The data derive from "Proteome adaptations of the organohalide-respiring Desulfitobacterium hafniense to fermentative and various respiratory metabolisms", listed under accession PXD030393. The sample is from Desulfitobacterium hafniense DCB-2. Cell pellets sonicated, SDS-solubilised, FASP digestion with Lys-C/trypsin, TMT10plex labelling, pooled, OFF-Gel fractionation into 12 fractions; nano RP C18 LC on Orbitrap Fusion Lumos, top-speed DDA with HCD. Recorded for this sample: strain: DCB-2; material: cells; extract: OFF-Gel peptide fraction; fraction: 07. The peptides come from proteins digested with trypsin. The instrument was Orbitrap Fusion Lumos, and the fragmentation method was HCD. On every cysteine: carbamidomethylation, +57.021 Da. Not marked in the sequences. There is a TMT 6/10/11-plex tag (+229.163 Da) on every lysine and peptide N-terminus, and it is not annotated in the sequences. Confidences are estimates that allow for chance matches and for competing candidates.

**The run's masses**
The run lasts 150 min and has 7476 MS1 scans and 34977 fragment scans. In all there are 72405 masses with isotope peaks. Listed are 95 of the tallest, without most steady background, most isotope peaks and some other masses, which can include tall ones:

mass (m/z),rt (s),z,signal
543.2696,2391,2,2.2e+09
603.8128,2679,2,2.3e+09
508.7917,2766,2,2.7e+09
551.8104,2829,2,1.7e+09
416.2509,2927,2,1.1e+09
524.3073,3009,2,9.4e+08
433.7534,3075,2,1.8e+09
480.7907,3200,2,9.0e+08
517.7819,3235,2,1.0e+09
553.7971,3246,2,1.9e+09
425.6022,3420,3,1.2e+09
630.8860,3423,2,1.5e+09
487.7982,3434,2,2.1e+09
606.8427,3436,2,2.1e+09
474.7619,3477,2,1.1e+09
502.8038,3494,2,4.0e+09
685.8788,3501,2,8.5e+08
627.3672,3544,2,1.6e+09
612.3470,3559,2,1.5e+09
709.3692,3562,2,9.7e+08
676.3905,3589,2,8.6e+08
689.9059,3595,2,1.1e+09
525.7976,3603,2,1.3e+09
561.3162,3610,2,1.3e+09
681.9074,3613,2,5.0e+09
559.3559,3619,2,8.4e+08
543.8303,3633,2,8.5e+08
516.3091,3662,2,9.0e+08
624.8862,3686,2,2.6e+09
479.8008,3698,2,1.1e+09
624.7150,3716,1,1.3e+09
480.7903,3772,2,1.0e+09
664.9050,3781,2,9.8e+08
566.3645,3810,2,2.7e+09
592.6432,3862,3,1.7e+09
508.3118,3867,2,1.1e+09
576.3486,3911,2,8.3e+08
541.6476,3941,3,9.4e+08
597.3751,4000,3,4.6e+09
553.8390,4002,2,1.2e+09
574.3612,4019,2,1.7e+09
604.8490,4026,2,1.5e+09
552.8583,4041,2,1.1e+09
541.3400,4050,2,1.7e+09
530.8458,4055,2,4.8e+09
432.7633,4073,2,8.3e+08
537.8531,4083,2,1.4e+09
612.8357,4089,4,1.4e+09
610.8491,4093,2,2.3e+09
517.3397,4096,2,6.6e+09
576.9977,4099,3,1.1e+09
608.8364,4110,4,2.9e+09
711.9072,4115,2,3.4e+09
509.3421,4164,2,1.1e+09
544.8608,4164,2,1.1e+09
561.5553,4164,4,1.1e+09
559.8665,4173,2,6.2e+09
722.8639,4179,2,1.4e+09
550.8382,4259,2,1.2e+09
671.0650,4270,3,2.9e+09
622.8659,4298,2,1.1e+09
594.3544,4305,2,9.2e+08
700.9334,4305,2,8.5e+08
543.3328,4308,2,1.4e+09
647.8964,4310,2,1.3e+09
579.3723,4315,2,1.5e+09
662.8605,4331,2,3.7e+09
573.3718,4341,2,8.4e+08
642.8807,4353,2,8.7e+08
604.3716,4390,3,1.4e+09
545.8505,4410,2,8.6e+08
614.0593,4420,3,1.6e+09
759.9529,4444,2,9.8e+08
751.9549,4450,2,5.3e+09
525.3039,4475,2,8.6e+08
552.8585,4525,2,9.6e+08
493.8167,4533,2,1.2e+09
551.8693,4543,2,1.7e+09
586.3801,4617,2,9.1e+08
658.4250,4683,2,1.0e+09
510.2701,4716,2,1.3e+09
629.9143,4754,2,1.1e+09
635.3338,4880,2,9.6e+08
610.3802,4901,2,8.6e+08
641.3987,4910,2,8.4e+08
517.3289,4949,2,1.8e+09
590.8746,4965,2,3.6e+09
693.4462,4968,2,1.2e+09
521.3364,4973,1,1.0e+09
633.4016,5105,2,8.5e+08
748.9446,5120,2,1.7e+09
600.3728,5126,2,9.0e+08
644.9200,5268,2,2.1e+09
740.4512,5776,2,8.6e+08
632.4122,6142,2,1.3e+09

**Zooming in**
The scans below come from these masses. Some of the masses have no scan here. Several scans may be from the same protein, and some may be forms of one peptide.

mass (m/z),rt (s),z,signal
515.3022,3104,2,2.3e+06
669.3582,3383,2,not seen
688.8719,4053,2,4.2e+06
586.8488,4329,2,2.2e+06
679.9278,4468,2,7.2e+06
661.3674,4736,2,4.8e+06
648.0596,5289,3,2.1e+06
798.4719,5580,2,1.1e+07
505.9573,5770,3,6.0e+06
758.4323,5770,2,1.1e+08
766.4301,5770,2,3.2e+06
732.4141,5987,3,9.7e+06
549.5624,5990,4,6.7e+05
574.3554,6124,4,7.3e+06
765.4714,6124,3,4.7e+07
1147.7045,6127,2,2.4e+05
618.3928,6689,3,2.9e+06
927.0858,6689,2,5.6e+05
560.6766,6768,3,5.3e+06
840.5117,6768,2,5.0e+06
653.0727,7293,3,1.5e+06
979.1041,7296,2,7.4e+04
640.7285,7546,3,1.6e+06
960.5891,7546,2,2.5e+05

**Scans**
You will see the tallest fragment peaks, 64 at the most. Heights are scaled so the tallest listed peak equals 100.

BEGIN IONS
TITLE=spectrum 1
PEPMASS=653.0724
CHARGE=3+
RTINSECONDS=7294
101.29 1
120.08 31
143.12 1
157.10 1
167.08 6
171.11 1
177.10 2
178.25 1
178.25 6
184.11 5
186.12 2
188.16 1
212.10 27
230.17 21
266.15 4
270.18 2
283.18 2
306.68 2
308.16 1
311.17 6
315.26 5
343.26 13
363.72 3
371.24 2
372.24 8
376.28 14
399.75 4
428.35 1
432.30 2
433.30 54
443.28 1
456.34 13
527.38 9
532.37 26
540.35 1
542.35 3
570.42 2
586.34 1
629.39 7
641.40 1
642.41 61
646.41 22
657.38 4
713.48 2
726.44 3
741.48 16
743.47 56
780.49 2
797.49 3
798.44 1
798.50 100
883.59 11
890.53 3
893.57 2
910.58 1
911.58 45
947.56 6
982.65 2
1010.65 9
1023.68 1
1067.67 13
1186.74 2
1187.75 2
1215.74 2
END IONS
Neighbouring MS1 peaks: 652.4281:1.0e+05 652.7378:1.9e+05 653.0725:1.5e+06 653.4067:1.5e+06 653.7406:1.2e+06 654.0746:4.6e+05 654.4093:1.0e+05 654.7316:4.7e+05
Fragment matches:
* 376.28 = y1 +K
* 433.30 = y2 +G
* 532.37 = y3 +V
* 646.41 = y4 +N
* 743.47 = y5 +P
* 372.24 = y5^2+
* 890.53 = y6 +F
* 947.56 = y7 +G
* 343.26 = b1 +L
* 456.34 = b2 +L
* 527.38 = b3 +A
* 642.41 = b4 +D
* 741.48 = b5 +V
* 798.50 = b6 +G
* 911.58 = b7 +L
* 1010.65 = b8 +V
* 1067.67 = b9 +G
* 629.39 = y4-17
* 726.44 = y5-17
* 363.72 = y5-17^2+
* 780.49 = b6-18
* 893.57 = b7-18
* 315.26 = a1
* 428.35 = a2
* 713.48 = a5
* 883.59 = a7
* 982.65 = a8
* 143.12 = int. GL-28
* 157.10 = int. VG
* 171.11 = int. GL
* 184.11 = int. PN-28
* 212.10 = int. PN
* 270.18 = int. VGL
* 311.17 = int. PNV
* 120.08 = imm. F
* 230.17 = cleaved tag
Interpretation: LLADVGLVGFPNVGK (99%)
From: GTPase Obg (obg, B8FUR9)

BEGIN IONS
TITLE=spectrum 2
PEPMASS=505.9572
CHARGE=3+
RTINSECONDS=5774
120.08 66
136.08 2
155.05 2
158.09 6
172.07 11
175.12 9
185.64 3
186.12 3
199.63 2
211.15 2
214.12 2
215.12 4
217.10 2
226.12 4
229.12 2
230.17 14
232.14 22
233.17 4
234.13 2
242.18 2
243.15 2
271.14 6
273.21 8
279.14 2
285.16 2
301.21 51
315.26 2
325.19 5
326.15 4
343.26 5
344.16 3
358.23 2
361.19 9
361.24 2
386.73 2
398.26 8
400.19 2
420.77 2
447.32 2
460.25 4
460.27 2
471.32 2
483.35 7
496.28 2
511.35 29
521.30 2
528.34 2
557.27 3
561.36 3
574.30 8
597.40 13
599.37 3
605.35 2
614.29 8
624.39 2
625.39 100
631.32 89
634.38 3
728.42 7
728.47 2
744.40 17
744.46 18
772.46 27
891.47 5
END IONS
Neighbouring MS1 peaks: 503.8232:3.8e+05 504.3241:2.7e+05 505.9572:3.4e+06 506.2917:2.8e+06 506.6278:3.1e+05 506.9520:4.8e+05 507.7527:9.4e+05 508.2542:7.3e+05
Fragment matches:
* 175.12 = y1 +R
* 232.14 = y2 +G
* 361.19 = y3 +E
* 460.25 = y4 +V
* 574.30 = y5 +N
* 631.32 = y6 +G
* 744.40 = y7 +I
* 891.47 = y8 +F
* 301.21 = b1 +A
* 398.26 = b2 +P
* 511.35 = b3 +L
* 625.39 = b4 +N
* 772.46 = b5 +F
* 158.09 = y1-17
* 215.12 = y2-17
* 344.16 = y3-17
* 557.27 = y5-17
* 279.14 = y5-17^2+
* 614.29 = y6-17
* 273.21 = a1
* 483.35 = a3
* 597.40 = a4
* 744.46 = a5
* 172.07 = int. GN
* 186.12 = int. NV-28
* 211.15 = int. PL
* 214.12 = int. NV
* 229.12 = int. VE
* 271.14 = int. GNV
* 285.16 = int. IGN
* 325.19 = int. PLN
* 400.19 = int. GNVE
* 120.08 = imm. F
* 230.17 = cleaved tag
Interpretation: APLNFIGNVEGR (99%)
From: Phosphate acyltransferase (plsX, B8FRS7)

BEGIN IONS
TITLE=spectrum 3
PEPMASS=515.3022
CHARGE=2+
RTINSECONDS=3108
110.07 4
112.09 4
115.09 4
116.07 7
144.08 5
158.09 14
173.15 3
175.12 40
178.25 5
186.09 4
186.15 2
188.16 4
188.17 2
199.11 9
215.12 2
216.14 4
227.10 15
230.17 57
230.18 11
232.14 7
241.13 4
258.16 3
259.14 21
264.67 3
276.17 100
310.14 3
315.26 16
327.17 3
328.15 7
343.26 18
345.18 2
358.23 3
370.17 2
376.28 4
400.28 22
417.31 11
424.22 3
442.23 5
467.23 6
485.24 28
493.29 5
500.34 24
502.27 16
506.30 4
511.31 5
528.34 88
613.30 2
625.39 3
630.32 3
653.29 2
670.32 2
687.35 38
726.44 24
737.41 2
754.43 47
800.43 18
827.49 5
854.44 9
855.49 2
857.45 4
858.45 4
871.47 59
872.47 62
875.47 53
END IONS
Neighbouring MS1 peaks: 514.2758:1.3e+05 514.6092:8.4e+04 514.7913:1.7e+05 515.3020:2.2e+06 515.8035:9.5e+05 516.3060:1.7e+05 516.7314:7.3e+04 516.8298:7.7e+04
Fragment matches:
* 175.12 = y1 +R
* 276.17 = y2 +T
* 502.27 = y4 +PE
* 630.32 = y5 +Q
* 687.35 = y6 +G
* 343.26 = b1 +I
* 400.28 = b2 +G
* 528.34 = b3 +Q
* 625.39 = b4 +P
* 754.43 = b5 +E
* 855.49 = b6 +T
* 158.09 = y1-17
* 258.16 = y2-18
* 259.14 = y2-17
* 485.24 = y4-17
* 613.30 = y5-17
* 670.32 = y6-17
* 511.31 = b3-17
* 737.41 = b5-17
* 315.26 = a1
* 500.34 = a3
* 726.44 = a5
* 827.49 = a6
* 506.30 = precursor-18^2+
* 186.09 = int. GQ
* 199.11 = int. PE-28
* 227.10 = int. PE
* 310.14 = int. PET-18
* 328.15 = int. PET
* 112.09 = imm. R-17
* 230.17 = cleaved tag
Interpretation: IGQPETR (99%)
From: 4Fe-4S ferredoxin-type domain-containing protein (Dhaf_4528, B8FWN1)

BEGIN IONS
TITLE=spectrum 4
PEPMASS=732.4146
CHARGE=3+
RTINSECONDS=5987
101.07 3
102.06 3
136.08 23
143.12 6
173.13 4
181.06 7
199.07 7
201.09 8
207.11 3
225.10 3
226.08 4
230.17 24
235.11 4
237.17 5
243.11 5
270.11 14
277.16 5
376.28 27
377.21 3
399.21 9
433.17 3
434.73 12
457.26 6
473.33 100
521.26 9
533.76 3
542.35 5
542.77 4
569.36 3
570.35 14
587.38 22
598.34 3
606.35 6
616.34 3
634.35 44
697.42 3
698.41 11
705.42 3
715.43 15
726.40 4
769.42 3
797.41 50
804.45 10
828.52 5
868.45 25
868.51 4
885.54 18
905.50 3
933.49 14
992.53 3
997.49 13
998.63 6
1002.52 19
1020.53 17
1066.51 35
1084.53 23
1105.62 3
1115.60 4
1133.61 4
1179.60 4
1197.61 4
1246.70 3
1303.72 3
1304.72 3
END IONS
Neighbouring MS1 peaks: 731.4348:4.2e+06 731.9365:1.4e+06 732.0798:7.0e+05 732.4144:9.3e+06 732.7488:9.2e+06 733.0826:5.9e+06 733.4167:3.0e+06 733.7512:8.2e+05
Fragment matches:
* 376.28 = y1 +K
* 473.33 = y2 +P
* 237.17 = y2^2+
* 587.38 = y3 +N
* 715.43 = y4 +Q
* 828.52 = y5 +I
* 885.54 = y6 +G
* 998.63 = y7 +L
* 377.21 = b1 +M[+15.9949]
* 521.26 = b3 +GS
* 634.35 = b4 +I
* 797.41 = b5 +Y
* 868.45 = b6 +A
* 997.49 = b7 +E
* 1084.53 = b8 +S
* 1197.61 = b9 +I
* 569.36 = y3-18
* 570.35 = y3-17
* 697.42 = y4-18
* 698.41 = y4-17
* 868.51 = y6-17
* 457.26 = b3-64
* 616.34 = b4-18
* 804.45 = b6-64
* 933.49 = b7-64
* 1020.53 = b8-64
* 1066.51 = b8-18
* 1133.61 = b9-64
* 1179.60 = b9-18
* 1246.70 = b10-64
* 1303.72 = b11-64
* 606.35 = a4
* 769.42 = a5
* 201.09 = int. AE
* 207.11 = int. YA-28
* 235.11 = int. YA
* 243.11 = int. QN
* 101.07 = imm. Q
* 102.06 = imm. E
* 136.08 = imm. Y
* 230.17 = cleaved tag
* 1304.72 = b11-64 isotope
Interpretation: M[+15.9949]GSIYAESILGIQNPK (99%)
From: Phosphate acyltransferase (plsX, B8FRS7)

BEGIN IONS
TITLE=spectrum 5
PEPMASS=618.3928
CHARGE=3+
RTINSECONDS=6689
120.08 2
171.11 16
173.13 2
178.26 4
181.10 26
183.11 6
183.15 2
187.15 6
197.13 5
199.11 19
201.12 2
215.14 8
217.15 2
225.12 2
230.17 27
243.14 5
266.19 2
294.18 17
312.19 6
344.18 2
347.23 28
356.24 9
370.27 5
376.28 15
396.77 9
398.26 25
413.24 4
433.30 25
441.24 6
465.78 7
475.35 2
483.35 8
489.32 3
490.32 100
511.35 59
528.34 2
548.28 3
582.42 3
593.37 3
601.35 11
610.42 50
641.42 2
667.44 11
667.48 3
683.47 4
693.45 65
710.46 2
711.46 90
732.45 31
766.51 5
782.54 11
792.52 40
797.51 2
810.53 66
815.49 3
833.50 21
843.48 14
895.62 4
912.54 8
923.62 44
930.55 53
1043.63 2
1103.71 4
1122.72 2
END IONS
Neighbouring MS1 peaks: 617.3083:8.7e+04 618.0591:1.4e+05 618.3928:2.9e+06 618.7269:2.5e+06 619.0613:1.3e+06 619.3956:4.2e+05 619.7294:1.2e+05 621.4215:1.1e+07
Fragment matches:
* 376.28 = y1 +K
* 433.30 = y2 +G
* 217.15 = y2^2+
* 490.32 = y3 +G
* 732.45 = y5 +LE
* 833.50 = y6 +T
* 930.55 = y7 +P
* 465.78 = y7^2+
* 1043.63 = y8 +L
* 398.26 = b2 +PA
* 511.35 = b3 +I
* 610.42 = b4 +V
* 711.46 = b5 +T
* 810.53 = b6 +V
* 923.62 = b7 +L
* 601.35 = y4-18
* 815.49 = y6-18
* 912.54 = y7-18
* 693.45 = b5-18
* 792.52 = b6-18
* 1103.71 = b9-18
* 370.27 = a2
* 483.35 = a3
* 582.42 = a4
* 683.47 = a5
* 782.54 = a6
* 895.62 = a7
* 171.11 = int. PT-28
* 173.13 = int. VT-28
* 181.10 = int. PT-18
* 183.11 = int. VT-18
* 187.15 = int. TL-28
* 197.13 = int. TL-18
* 199.11 = int. PT
* 201.12 = int. VT
* 215.14 = int. TL
* 225.12 = int. LE-18
* 243.14 = int. LE
* 294.18 = int. LPT-18
* 312.19 = int. LPT
* 344.18 = int. TLE
* 441.24 = int. PTLE
* 230.17 = cleaved tag
Interpretation: PAIVTVLPTLEGGK (99%)
From: Phosphate acyltransferase (plsX, B8FRS7)

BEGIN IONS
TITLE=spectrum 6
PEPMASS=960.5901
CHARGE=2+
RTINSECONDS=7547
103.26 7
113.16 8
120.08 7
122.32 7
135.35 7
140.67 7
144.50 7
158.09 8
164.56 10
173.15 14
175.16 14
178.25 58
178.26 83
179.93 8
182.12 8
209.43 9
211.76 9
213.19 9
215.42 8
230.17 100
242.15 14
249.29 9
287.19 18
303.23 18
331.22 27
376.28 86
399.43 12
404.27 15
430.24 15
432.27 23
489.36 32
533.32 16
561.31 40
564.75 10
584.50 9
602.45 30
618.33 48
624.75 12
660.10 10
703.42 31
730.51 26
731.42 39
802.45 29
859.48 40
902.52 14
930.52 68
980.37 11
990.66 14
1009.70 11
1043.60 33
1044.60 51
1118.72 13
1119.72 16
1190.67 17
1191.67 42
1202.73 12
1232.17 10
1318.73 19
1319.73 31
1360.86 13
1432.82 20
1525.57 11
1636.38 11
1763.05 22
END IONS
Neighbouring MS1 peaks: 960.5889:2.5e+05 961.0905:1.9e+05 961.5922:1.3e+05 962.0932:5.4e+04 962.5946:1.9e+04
Fragment matches:
* 376.28 = y1 +K
* 489.36 = y2 +I
* 602.45 = y3 +L
* 730.51 = y4 +Q
* 990.66 = y6 +LF
* 1118.72 = y8 +GA
* 331.22 = b1 +T
* 432.27 = b2 +T
* 561.31 = b3 +E
* 618.33 = b4 +G
* 731.42 = b5 +L
* 802.45 = b6 +A
* 859.48 = b7 +G
* 930.52 = b8 +A
* 1043.60 = b9 +L
* 1190.67 = b10 +F
* 1318.73 = b11 +Q
* 303.23 = a1
* 404.27 = a2
* 533.32 = a3
* 703.42 = a5
* 902.52 = a8
* 242.15 = int. QL
* 120.08 = imm. F
* 230.17 = cleaved tag
* 1119.72 = y8 isotope
Interpretation: TTEGLAGALFQLIK (99%)
From: Phosphate acyltransferase (plsX, B8FRS7)

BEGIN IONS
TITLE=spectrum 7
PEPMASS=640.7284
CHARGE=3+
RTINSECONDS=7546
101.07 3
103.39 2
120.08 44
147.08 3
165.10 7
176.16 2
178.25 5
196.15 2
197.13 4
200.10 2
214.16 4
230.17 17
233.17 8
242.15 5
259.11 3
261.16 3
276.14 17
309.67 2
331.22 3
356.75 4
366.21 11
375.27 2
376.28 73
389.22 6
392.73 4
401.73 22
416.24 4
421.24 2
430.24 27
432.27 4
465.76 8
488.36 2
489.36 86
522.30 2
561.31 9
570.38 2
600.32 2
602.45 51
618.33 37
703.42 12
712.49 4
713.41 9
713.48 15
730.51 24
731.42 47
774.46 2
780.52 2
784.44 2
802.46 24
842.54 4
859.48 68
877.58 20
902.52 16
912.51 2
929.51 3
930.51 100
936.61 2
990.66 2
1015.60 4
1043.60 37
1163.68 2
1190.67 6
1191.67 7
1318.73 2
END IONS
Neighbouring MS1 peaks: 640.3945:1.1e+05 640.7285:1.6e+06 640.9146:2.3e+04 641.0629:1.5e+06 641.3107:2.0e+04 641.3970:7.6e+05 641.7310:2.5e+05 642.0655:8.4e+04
Same neutral mass as scan 6, at another charge and at about the same time. Recurring here: scan 6's b9, b10, b11, y1, y2, y3, y4 and y6.
Fragment matches:
* 376.28 = y1 +K
* 489.36 = y2 +I
* 602.45 = y3 +L
* 730.51 = y4 +Q
* 877.58 = y5 +F
* 990.66 = y6 +L
* 331.22 = b1 +T
* 432.27 = b2 +T
* 561.31 = b3 +E
* 618.33 = b4 +G
* 731.42 = b5 +L
* 802.46 = b6 +A
* 859.48 = b7 +G
* 930.51 = b8 +A
* 1043.60 = b9 +L
* 1190.67 = b10 +F
* 1318.73 = b11 +Q
* 712.49 = y4-18
* 713.48 = y4-17
* 600.32 = b4-18
* 713.41 = b5-18
* 784.44 = b6-18
* 912.51 = b8-18
* 703.42 = a5
* 774.46 = a6
* 902.52 = a8
* 1015.60 = a9
* 200.10 = int. AGA
* 214.16 = int. QL-28
* 233.17 = int. LF-28
* 242.15 = int. QL
* 261.16 = int. LF
* 276.14 = int. FQ
* 389.22 = int. LFQ
* 101.07 = imm. Q
* 120.08 = imm. F
* 230.17 = cleaved tag
* 1191.67 = b10 isotope
Interpretation: TTEGLAGALFQLIK (99%)
From: Phosphate acyltransferase (plsX, B8FRS7)

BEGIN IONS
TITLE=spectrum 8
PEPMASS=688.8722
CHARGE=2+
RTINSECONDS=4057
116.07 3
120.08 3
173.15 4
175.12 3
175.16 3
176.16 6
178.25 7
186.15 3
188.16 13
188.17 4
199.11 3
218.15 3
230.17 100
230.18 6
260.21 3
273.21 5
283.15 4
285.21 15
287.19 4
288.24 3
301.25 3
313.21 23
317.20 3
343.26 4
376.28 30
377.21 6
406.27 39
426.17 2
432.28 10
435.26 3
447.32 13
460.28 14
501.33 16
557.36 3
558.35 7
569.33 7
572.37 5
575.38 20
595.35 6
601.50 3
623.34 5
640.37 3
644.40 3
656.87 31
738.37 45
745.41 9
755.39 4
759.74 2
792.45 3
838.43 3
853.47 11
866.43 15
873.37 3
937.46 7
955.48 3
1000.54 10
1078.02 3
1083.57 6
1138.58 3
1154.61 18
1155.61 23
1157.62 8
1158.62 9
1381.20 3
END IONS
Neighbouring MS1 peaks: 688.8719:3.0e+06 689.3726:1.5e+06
Fragment matches:
* 376.28 = y1 +K
* 447.32 = y2 +A
* 575.38 = y3 +Q
* 853.47 = y5 +YD
* 1000.54 = y6 +F
* 377.21 = b1 +M[+15.9949]
* 557.36 = y3-18
* 558.35 = y3-17
* 460.28 = b2-64
* 623.34 = b3-64
* 738.37 = b4-64
* 866.43 = b5-64
* 937.46 = b6-64
* 656.87 = precursor-64^2+
* 120.08 = imm. F
* 230.17 = cleaved tag
Interpretation: M[+15.9949]FYDQAK (80%)
From: GTPase Obg (obg, B8FUR9), if the peptide is right

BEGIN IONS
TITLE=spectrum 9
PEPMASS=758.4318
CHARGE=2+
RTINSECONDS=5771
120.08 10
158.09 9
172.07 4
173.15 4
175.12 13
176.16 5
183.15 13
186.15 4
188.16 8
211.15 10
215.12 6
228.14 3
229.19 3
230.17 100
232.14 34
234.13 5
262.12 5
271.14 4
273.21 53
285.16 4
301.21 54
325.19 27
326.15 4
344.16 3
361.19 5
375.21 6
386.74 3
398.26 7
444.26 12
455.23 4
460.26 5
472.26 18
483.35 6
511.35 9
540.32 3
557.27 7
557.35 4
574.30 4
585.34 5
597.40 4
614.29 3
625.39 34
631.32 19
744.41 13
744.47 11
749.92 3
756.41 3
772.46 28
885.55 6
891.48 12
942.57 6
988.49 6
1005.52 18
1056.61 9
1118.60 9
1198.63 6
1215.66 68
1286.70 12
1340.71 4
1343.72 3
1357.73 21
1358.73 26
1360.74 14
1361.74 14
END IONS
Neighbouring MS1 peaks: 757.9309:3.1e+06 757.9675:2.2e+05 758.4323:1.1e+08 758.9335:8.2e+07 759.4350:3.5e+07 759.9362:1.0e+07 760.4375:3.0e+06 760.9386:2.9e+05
The same neutral mass as scan 2, in a different charge state and at about the same time. The peaks in common include scan 2's y1, y2, y3, y4, y5, y6, y7 and y8.
Fragment matches:
* 175.12 = y1 +R
* 232.14 = y2 +G
* 361.19 = y3 +E
* 460.26 = y4 +V
* 574.30 = y5 +N
* 631.32 = y6 +G
* 744.41 = y7 +I
* 891.48 = y8 +F
* 1005.52 = y9 +N
* 1118.60 = y10 +L
* 1215.66 = y11 +P
* 301.21 = b1 +A
* 398.26 = b2 +P
* 511.35 = b3 +L
* 625.39 = b4 +N
* 772.46 = b5 +F
* 885.55 = b6 +I
* 942.57 = b7 +G
* 1056.61 = b8 +N
* 158.09 = y1-17
* 215.12 = y2-17
* 344.16 = y3-17
* 557.27 = y5-17
* 614.29 = y6-17
* 988.49 = y9-17
* 1198.63 = y11-17
* 273.21 = a1
* 483.35 = a3
* 597.40 = a4
* 744.47 = a5
* 749.92 = precursor-17^2+
* 172.07 = int. GN
* 183.15 = int. PL-28
* 211.15 = int. PL
* 228.14 = int. LN
* 234.13 = int. NF-28
* 262.12 = int. NF
* 271.14 = int. GNV
* 285.16 = int. IGN
* 325.19 = int. PLN
* 375.21 = int. LNF
* 472.26 = int. PLNF
* 585.34 = int. PLNFI
* 120.08 = imm. F
* 230.17 = cleaved tag
Interpretation: APLNFIGNVEGR (99%)
From: Phosphate acyltransferase (plsX, B8FRS7)

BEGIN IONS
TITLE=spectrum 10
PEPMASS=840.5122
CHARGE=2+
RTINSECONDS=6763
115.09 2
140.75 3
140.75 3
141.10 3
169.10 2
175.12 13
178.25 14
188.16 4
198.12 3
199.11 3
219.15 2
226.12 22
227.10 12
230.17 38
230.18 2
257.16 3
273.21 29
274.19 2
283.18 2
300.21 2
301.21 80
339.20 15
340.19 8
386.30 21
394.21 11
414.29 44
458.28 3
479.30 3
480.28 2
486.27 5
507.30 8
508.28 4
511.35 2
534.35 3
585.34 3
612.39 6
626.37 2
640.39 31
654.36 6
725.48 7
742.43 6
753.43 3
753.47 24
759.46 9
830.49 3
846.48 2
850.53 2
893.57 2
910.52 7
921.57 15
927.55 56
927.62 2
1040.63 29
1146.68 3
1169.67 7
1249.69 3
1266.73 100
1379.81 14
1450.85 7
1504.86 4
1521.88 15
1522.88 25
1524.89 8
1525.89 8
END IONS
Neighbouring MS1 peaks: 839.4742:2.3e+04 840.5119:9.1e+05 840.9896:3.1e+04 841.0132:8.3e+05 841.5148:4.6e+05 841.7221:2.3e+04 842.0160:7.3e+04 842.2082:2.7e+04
Fragment matches:
* 175.12 = y1 +R
* 274.19 = y2 +V
* 534.35 = y4 +IF
* 759.46 = y6 +PQ
* 830.49 = y7 +A
* 927.55 = y8 +P
* 1040.63 = y9 +I
* 1169.67 = y10 +E
* 585.34 = y10^2+
* 1266.73 = y11 +P
* 1379.81 = y12 +L
* 301.21 = b1 +A
* 414.29 = b2 +L
* 511.35 = b3 +P
* 640.39 = b4 +E
* 753.47 = b5 +I
* 850.53 = b6 +P
* 921.57 = b7 +A
* 1146.68 = b9 +PQ
* 257.16 = y2-17
* 742.43 = y6-17
* 910.52 = y8-17
* 1249.69 = y11-17
* 273.21 = a1
* 386.30 = a2
* 612.39 = a4
* 725.48 = a5
* 893.57 = a7
* 141.10 = int. PA-28
* 169.10 = int. PA
* 198.12 = int. PQ-28
* 199.11 = int. PE-28
* 226.12 = int. PQ
* 227.10 = int. PE
* 339.20 = int. PQI
* 340.19 = int. LPE
* 394.21 = int. PAPQ
* 486.27 = int. PQIF
* 507.30 = int. PAPQI
* 508.28 = int. PEIPA
* 654.36 = int. PAPQIF
* 230.17 = cleaved tag
Interpretation: ALPEIPAPQIFVR (99%)
From: GTPase Obg (obg, B8FUR9)

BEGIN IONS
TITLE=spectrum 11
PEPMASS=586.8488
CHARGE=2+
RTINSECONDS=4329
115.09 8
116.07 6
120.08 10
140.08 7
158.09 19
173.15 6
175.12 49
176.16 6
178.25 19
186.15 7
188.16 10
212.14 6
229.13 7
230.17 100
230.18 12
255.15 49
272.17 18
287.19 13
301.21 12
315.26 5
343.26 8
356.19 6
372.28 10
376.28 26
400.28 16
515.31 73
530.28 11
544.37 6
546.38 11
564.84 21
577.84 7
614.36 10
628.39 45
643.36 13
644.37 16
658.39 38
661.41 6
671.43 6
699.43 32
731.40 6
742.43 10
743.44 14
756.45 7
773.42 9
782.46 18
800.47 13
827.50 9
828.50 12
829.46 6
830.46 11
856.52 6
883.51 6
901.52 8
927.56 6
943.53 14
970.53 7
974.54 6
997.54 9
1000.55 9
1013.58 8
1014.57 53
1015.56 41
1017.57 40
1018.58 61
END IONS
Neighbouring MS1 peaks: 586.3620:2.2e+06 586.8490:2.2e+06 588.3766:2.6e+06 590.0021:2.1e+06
Fragment matches:
* 175.12 = y1 +R
* 272.17 = y2 +P
* 658.39 = y6
* 773.42 = y7 +D
* 287.19 = b1 +G
* 400.28 = b2 +I
* 515.31 = b3 +D
* 628.39 = b4 +L
* 699.43 = b5 +A
* 800.47 = b6 +T
* 901.52 = b7 +T
* 158.09 = y1-17
* 255.15 = y2-17
* 356.19 = y3-17
* 782.46 = b6-18
* 883.51 = b7-18
* 372.28 = a2
* 671.43 = a5
* 577.84 = precursor-18^2+
* 230.17 = cleaved tag
Interpretation: GIDLATTPR (99%)
From: DUF445 domain-containing protein (Dhaf_4524, B8FWM7)

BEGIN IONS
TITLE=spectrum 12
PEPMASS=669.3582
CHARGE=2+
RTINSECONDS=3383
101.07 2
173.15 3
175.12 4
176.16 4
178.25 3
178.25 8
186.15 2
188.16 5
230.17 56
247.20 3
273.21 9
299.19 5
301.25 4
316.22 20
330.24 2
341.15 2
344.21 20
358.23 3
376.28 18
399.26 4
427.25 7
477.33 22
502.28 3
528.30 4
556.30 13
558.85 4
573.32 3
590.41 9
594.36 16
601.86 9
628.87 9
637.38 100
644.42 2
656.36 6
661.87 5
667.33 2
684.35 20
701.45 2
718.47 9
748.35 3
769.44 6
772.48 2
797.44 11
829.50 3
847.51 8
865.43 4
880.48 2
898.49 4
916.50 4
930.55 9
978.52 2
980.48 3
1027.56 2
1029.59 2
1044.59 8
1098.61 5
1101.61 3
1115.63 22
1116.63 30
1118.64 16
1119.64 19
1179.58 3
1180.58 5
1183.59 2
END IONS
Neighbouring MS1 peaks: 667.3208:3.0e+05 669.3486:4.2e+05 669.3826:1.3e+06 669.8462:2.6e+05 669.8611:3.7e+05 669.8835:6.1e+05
Fragment matches:
* 175.12 = y1 +R
* 980.48 = y8
* 358.23 = b1 +Q
* 865.43 = b5
* 978.52 = b6 +L
* 330.24 = a1
* 101.07 = imm. Q
* 230.17 = cleaved tag
Interpretation: QYSQELANR (45%)
From: GTPase Obg (obg, B8FUR9), if the peptide is right

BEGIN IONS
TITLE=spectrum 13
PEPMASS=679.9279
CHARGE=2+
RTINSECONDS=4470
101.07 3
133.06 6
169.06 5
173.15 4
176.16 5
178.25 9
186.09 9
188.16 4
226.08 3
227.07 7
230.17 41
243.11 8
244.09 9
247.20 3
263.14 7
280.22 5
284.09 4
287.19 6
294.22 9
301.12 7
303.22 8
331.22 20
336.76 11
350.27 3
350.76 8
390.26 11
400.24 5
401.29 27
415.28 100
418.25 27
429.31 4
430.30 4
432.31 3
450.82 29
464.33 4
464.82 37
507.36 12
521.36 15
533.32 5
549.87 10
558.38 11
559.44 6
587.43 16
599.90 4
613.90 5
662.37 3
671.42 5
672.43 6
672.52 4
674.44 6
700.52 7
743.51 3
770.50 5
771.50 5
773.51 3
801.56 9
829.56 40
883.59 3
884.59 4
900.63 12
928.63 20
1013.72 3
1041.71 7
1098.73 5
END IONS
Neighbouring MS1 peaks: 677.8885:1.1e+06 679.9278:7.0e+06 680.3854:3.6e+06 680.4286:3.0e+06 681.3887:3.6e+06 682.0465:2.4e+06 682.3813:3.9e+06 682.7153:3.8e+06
Fragment matches:
* 133.06 = y1 +N
* 587.43 = b1 +K
* 700.52 = b2 +I
* 829.56 = b3 +E
* 928.63 = b4 +V
* 464.82 = b4^2+
* 1041.71 = b5 +I
* 521.36 = b5^2+
* 1098.73 = b6 +G
* 549.87 = b6^2+
* 613.90 = b7^2+ +Q
* 243.11 = y2-18
* 244.09 = y2-17
* 301.12 = y3-17
* 559.44 = a1
* 672.52 = a2
* 801.56 = a3
* 900.63 = a4
* 1013.72 = a5
* 671.42 = precursor-17^2+
* 101.07 = imm. Q
* 230.17 = cleaved tag
Interpretation: KIEVIGQN (99%)
From: UPF0735 ACT domain-containing protein DSY2247 (DSY2247, Q24VA6)

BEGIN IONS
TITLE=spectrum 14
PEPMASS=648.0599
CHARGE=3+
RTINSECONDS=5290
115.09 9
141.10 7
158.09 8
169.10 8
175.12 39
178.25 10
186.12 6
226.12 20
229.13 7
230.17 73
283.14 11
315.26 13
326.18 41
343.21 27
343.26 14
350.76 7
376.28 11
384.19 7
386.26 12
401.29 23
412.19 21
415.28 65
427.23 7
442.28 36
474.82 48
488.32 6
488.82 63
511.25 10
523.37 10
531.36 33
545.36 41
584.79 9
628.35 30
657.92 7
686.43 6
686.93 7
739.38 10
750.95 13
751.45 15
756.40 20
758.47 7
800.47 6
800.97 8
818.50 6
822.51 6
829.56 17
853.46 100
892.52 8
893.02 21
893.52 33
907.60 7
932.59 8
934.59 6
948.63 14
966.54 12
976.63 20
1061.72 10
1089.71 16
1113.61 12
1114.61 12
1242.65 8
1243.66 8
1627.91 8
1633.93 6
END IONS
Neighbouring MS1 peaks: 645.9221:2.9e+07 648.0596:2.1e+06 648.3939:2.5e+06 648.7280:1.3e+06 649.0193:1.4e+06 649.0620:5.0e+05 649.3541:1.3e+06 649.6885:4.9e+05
Fragment matches:
* 175.12 = y1 +R
* 343.21 = y3 +PA
* 442.28 = y4 +V
* 628.35 = y6 +GE
* 756.40 = y7 +Q
* 853.46 = y8 +P
* 427.23 = y8^2+
* 966.54 = y9 +L
* 1113.61 = y10 +F
* 1242.65 = y11 +E
* 800.47 = y12^2+ +K
* 343.26 = b1 +I
* 350.76 = b2^2+ +K
* 829.56 = b3 +E
* 415.28 = b3^2+
* 976.63 = b4 +F
* 488.82 = b4^2+
* 1089.71 = b5 +L
* 545.36 = b5^2+
* 657.92 = b7^2+ +PQ
* 686.43 = b8^2+ +G
* 750.95 = b9^2+ +E
* 158.09 = y1-17
* 229.13 = y2-17
* 326.18 = y3-17
* 739.38 = y7-17
* 315.26 = a1
* 948.63 = a4
* 1061.72 = a5
* 141.10 = int. PA-28
* 169.10 = int. PA
* 226.12 = int. PQ
* 283.14 = int. PQG
* 412.19 = int. PQGE
* 511.25 = int. PQGEV
* 230.17 = cleaved tag
* 686.93 = b8^2+ isotope
* 751.45 = b9^2+ isotope
* 800.97 = y12^2+ isotope
* 1114.61 = y10 isotope
* 1243.66 = y11 isotope
Interpretation: IKEFLPQGEVPAR (99%)
From: Phosphate acyltransferase (plsX, B8FRS7)

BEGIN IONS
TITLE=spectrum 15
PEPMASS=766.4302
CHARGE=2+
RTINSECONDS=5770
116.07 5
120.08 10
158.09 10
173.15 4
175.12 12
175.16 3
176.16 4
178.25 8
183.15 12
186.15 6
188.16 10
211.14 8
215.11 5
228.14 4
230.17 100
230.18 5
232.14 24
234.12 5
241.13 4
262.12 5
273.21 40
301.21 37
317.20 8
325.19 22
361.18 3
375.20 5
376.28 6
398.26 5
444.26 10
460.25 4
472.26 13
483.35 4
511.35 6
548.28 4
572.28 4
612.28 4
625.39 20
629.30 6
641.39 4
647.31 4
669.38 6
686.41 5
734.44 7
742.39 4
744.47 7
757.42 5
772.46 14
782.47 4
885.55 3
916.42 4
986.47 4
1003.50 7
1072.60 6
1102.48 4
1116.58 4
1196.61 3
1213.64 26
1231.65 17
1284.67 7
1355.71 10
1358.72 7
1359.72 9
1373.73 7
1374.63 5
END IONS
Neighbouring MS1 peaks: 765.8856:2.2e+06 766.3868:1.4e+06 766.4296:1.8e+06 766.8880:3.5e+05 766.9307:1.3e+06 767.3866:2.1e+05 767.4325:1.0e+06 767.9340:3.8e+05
Fragment matches: none made
Interpretation: not identified

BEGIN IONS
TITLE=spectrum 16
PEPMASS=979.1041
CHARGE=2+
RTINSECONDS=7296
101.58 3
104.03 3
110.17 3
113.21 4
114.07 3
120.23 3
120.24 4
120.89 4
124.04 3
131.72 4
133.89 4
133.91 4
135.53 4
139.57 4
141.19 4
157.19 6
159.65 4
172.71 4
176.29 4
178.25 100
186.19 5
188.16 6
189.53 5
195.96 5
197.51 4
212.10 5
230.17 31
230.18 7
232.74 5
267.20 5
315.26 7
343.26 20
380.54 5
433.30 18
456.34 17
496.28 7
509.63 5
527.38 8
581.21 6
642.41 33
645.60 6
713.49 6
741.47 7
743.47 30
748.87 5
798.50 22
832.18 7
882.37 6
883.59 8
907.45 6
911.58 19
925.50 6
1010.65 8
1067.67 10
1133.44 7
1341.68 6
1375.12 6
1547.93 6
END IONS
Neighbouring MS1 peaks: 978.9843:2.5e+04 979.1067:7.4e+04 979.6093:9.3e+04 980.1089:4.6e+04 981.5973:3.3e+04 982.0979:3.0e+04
Same neutral mass as scan 1, at another charge and at about the same time. The peaks in common include scan 1's b4, b5, b6, b7, b8, b9, y2 and y5.
Fragment matches:
* 433.30 = y2 +GK
* 743.47 = y5 +PNV
* 343.26 = b1 +L
* 456.34 = b2 +L
* 527.38 = b3 +A
* 642.41 = b4 +D
* 741.47 = b5 +V
* 798.50 = b6 +G
* 911.58 = b7 +L
* 1010.65 = b8 +V
* 1067.67 = b9 +G
* 315.26 = a1
* 713.49 = a5
* 883.59 = a7
* 230.17 = cleaved tag
Interpretation: LLADVGLVGFPNVGK (99%)
From: GTPase Obg (obg, B8FUR9)

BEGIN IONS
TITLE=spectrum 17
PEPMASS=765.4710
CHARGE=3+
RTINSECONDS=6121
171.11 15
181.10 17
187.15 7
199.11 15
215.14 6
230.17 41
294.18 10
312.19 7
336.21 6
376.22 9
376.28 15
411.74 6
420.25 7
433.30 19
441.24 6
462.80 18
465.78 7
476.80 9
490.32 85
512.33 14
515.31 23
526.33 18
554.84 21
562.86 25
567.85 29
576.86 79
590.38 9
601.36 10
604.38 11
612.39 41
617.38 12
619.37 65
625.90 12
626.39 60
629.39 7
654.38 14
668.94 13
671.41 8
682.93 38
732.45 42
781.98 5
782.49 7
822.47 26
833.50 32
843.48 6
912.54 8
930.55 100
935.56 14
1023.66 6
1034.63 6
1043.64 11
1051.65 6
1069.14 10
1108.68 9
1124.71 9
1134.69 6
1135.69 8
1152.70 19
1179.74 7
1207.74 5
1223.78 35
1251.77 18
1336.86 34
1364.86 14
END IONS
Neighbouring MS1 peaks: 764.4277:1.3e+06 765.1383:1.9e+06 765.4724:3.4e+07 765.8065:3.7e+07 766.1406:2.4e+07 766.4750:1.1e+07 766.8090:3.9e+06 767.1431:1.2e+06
Against scan 5, this peptide measures about 441.23 Da heavier. Recurring here: that scan's y1, y2, y3, y5, y6, y7, y7^2+ and y8. Shifted by that mass: scan 5's b4 to 1051.65 (b8 here), b5 to 1152.70 (b9 here), b6 to 1251.77 (b10 here), b7 to 1364.86 (b11 here).
Fragment matches:
* 376.28 = y1 +K
* 433.30 = y2 +G
* 490.32 = y3 +G
* 619.37 = y4 +E
* 732.45 = y5 +L
* 833.50 = y6 +T
* 930.55 = y7 +P
* 465.78 = y7^2+
* 1043.64 = y8 +L
* 515.31 = b3 +GID
* 671.41 = b4 +R
* 336.21 = b4^2+
* 420.25 = b6^2+ +PA
* 476.80 = b7^2+ +I
* 1051.65 = b8 +V
* 526.33 = b8^2+
* 1152.70 = b9 +T
* 576.86 = b9^2+
* 1251.77 = b10 +V
* 626.39 = b10^2+
* 1364.86 = b11 +L
* 682.93 = b11^2+
* 781.98 = b13^2+ +PT
* 601.36 = y4-18
* 912.54 = y7-18
* 1124.71 = y9-18
* 562.86 = y9-18^2+
* 654.38 = b4-17
* 376.22 = b5-17^2+
* 822.47 = b6-17
* 411.74 = b6-17^2+
* 935.56 = b7-17
* 1034.63 = b8-17
* 1134.69 = b9-18
* 1135.69 = b9-17
* 567.85 = b9-18^2+
* 617.38 = b10-18^2+
* 1023.66 = a8
* 1223.78 = a10
* 1336.86 = a11
* 171.11 = int. PT-28
* 181.10 = int. PT-18
* 187.15 = int. TL-28
* 199.11 = int. PT
* 215.14 = int. TL
* 294.18 = int. LPT-18
* 312.19 = int. LPT
* 441.24 = int. PTLE
* 230.17 = cleaved tag
* 782.49 = b13^2+ isotope
Interpretation: GIDRPAIVTVLPTLEGGK (99%)
From: Phosphate acyltransferase (plsX, B8FRS7)

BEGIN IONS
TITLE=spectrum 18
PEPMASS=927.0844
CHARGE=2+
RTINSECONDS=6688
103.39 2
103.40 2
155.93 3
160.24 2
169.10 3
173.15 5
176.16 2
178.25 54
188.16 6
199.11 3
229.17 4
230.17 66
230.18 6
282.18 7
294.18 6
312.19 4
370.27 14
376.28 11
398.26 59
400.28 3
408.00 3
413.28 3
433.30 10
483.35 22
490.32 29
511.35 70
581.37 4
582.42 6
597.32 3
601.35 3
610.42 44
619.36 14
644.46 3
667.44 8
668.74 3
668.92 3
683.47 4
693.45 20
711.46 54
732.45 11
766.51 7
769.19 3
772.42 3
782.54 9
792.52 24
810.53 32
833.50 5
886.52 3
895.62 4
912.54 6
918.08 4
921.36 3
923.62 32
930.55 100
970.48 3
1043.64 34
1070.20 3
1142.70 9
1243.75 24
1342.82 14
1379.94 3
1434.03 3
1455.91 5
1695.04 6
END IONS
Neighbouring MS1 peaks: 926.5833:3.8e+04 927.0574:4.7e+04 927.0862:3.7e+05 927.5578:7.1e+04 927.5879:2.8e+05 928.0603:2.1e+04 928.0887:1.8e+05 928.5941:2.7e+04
Same neutral mass as scan 5, at another charge and at about the same time. The peaks in common include scan 5's b7, y1, y2, y3, y5, y6, y7 and y8.
Fragment matches:
* 376.28 = y1 +K
* 433.30 = y2 +G
* 490.32 = y3 +G
* 619.36 = y4 +E
* 732.45 = y5 +L
* 833.50 = y6 +T
* 930.55 = y7 +P
* 1043.64 = y8 +L
* 1142.70 = y9 +V
* 1243.75 = y10 +T
* 1342.82 = y11 +V
* 1455.91 = y12 +I
* 398.26 = b2 +PA
* 511.35 = b3 +I
* 610.42 = b4 +V
* 711.46 = b5 +T
* 810.53 = b6 +V
* 923.62 = b7 +L
* 601.35 = y4-18
* 912.54 = y7-18
* 693.45 = b5-18
* 792.52 = b6-18
* 370.27 = a2
* 483.35 = a3
* 582.42 = a4
* 683.47 = a5
* 782.54 = a6
* 895.62 = a7
* 918.08 = precursor-18^2+
* 199.11 = int. PT
* 294.18 = int. LPT-18
* 312.19 = int. LPT
* 413.28 = int. IVTV
* 230.17 = cleaved tag
Interpretation: PAIVTVLPTLEGGK (99%)
From: Phosphate acyltransferase (plsX, B8FRS7)

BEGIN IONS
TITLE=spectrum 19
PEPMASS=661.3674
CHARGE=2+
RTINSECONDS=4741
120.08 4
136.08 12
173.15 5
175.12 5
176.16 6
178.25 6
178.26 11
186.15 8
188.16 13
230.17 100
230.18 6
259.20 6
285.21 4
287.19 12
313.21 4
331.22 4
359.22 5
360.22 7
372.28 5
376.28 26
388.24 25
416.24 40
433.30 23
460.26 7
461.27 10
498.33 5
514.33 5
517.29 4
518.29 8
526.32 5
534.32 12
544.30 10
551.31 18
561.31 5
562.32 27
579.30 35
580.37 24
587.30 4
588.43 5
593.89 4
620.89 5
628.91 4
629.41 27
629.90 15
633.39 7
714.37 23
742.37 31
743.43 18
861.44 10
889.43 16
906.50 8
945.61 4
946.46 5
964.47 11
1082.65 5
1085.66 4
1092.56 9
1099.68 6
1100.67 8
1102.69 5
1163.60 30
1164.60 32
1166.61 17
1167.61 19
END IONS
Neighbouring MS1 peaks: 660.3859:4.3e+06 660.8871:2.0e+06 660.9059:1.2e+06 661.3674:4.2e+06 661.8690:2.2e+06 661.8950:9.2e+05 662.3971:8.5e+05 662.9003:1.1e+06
Fragment matches:
* 376.28 = y1 +K
* 433.30 = y2 +G
* 580.37 = y3 +F
* 743.43 = y4 +Y
* 906.50 = y5 +Y
* 287.19 = b1 +G
* 416.24 = b2 +E
* 579.30 = b3 +Y
* 742.37 = b4 +Y
* 889.43 = b5 +F
* 946.46 = b6 +G
* 259.20 = a1
* 388.24 = a2
* 551.31 = a3
* 714.37 = a4
* 861.44 = a5
* 120.08 = imm. F
* 136.08 = imm. Y
* 230.17 = cleaved tag
Interpretation: GEYYFGK (99%)
From: DUF4491 domain-containing protein (Dhaf_1526, B8FP53)

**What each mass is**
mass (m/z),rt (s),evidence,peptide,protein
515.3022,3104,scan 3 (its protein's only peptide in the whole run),IGQPETR,4Fe-4S ferredoxin-type domain-containing protein (B8FWN1) (rests on one peptide)
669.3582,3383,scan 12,QYSQELANR (only a guess),"obg, if the peptide is right"
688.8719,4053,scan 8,M[+15.9949]FYDQAK (uncertain),"obg, if the peptide is right"
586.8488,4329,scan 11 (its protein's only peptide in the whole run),GIDLATTPR,DUF445 domain-containing protein (B8FWM7) (rests on one peptide)
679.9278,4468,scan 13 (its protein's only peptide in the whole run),KIEVIGQN,DSY2247 (rests on one peptide)
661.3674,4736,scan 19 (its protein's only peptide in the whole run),GEYYFGK,DUF4491 domain-containing protein (B8FP53) (rests on one peptide)
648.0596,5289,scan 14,IKEFLPQGEVPAR,plsX
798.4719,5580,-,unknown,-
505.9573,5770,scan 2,APLNFIGNVEGR,plsX
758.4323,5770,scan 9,APLNFIGNVEGR,plsX
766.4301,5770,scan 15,unknown,-
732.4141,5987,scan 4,M[+15.9949]GSIYAESILGIQNPK,plsX
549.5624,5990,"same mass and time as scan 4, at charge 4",M[+15.9949]GSIYAESILGIQNPK,plsX
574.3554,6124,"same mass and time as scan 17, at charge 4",GIDRPAIVTVLPTLEGGK,plsX
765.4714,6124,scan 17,GIDRPAIVTVLPTLEGGK,plsX
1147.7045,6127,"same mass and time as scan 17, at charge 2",GIDRPAIVTVLPTLEGGK,plsX
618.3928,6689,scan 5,PAIVTVLPTLEGGK,plsX
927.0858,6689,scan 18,PAIVTVLPTLEGGK,plsX
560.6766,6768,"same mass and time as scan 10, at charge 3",ALPEIPAPQIFVR,obg
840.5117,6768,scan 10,ALPEIPAPQIFVR,obg
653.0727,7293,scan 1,LLADVGLVGFPNVGK,obg
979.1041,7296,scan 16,LLADVGLVGFPNVGK,obg
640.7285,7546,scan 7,TTEGLAGALFQLIK,plsX
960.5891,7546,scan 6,TTEGLAGALFQLIK,plsX

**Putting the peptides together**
- Scans 1, 10 and 16: 2 peptides of GTPase Obg (obg, B8FUR9). These scans cover residues 157-171 and 327-339 of its 424 residues. Scans 8 and 12 may belong here too.
- Scans 2, 4, 5, 6, 7, 9, 14, 17 and 18: 6 peptides of Phosphate acyltransferase (plsX, B8FRS7). These scans cover residues 41-53, 118-135, 157-172, 199-210 and 234-247 of its 334 residues.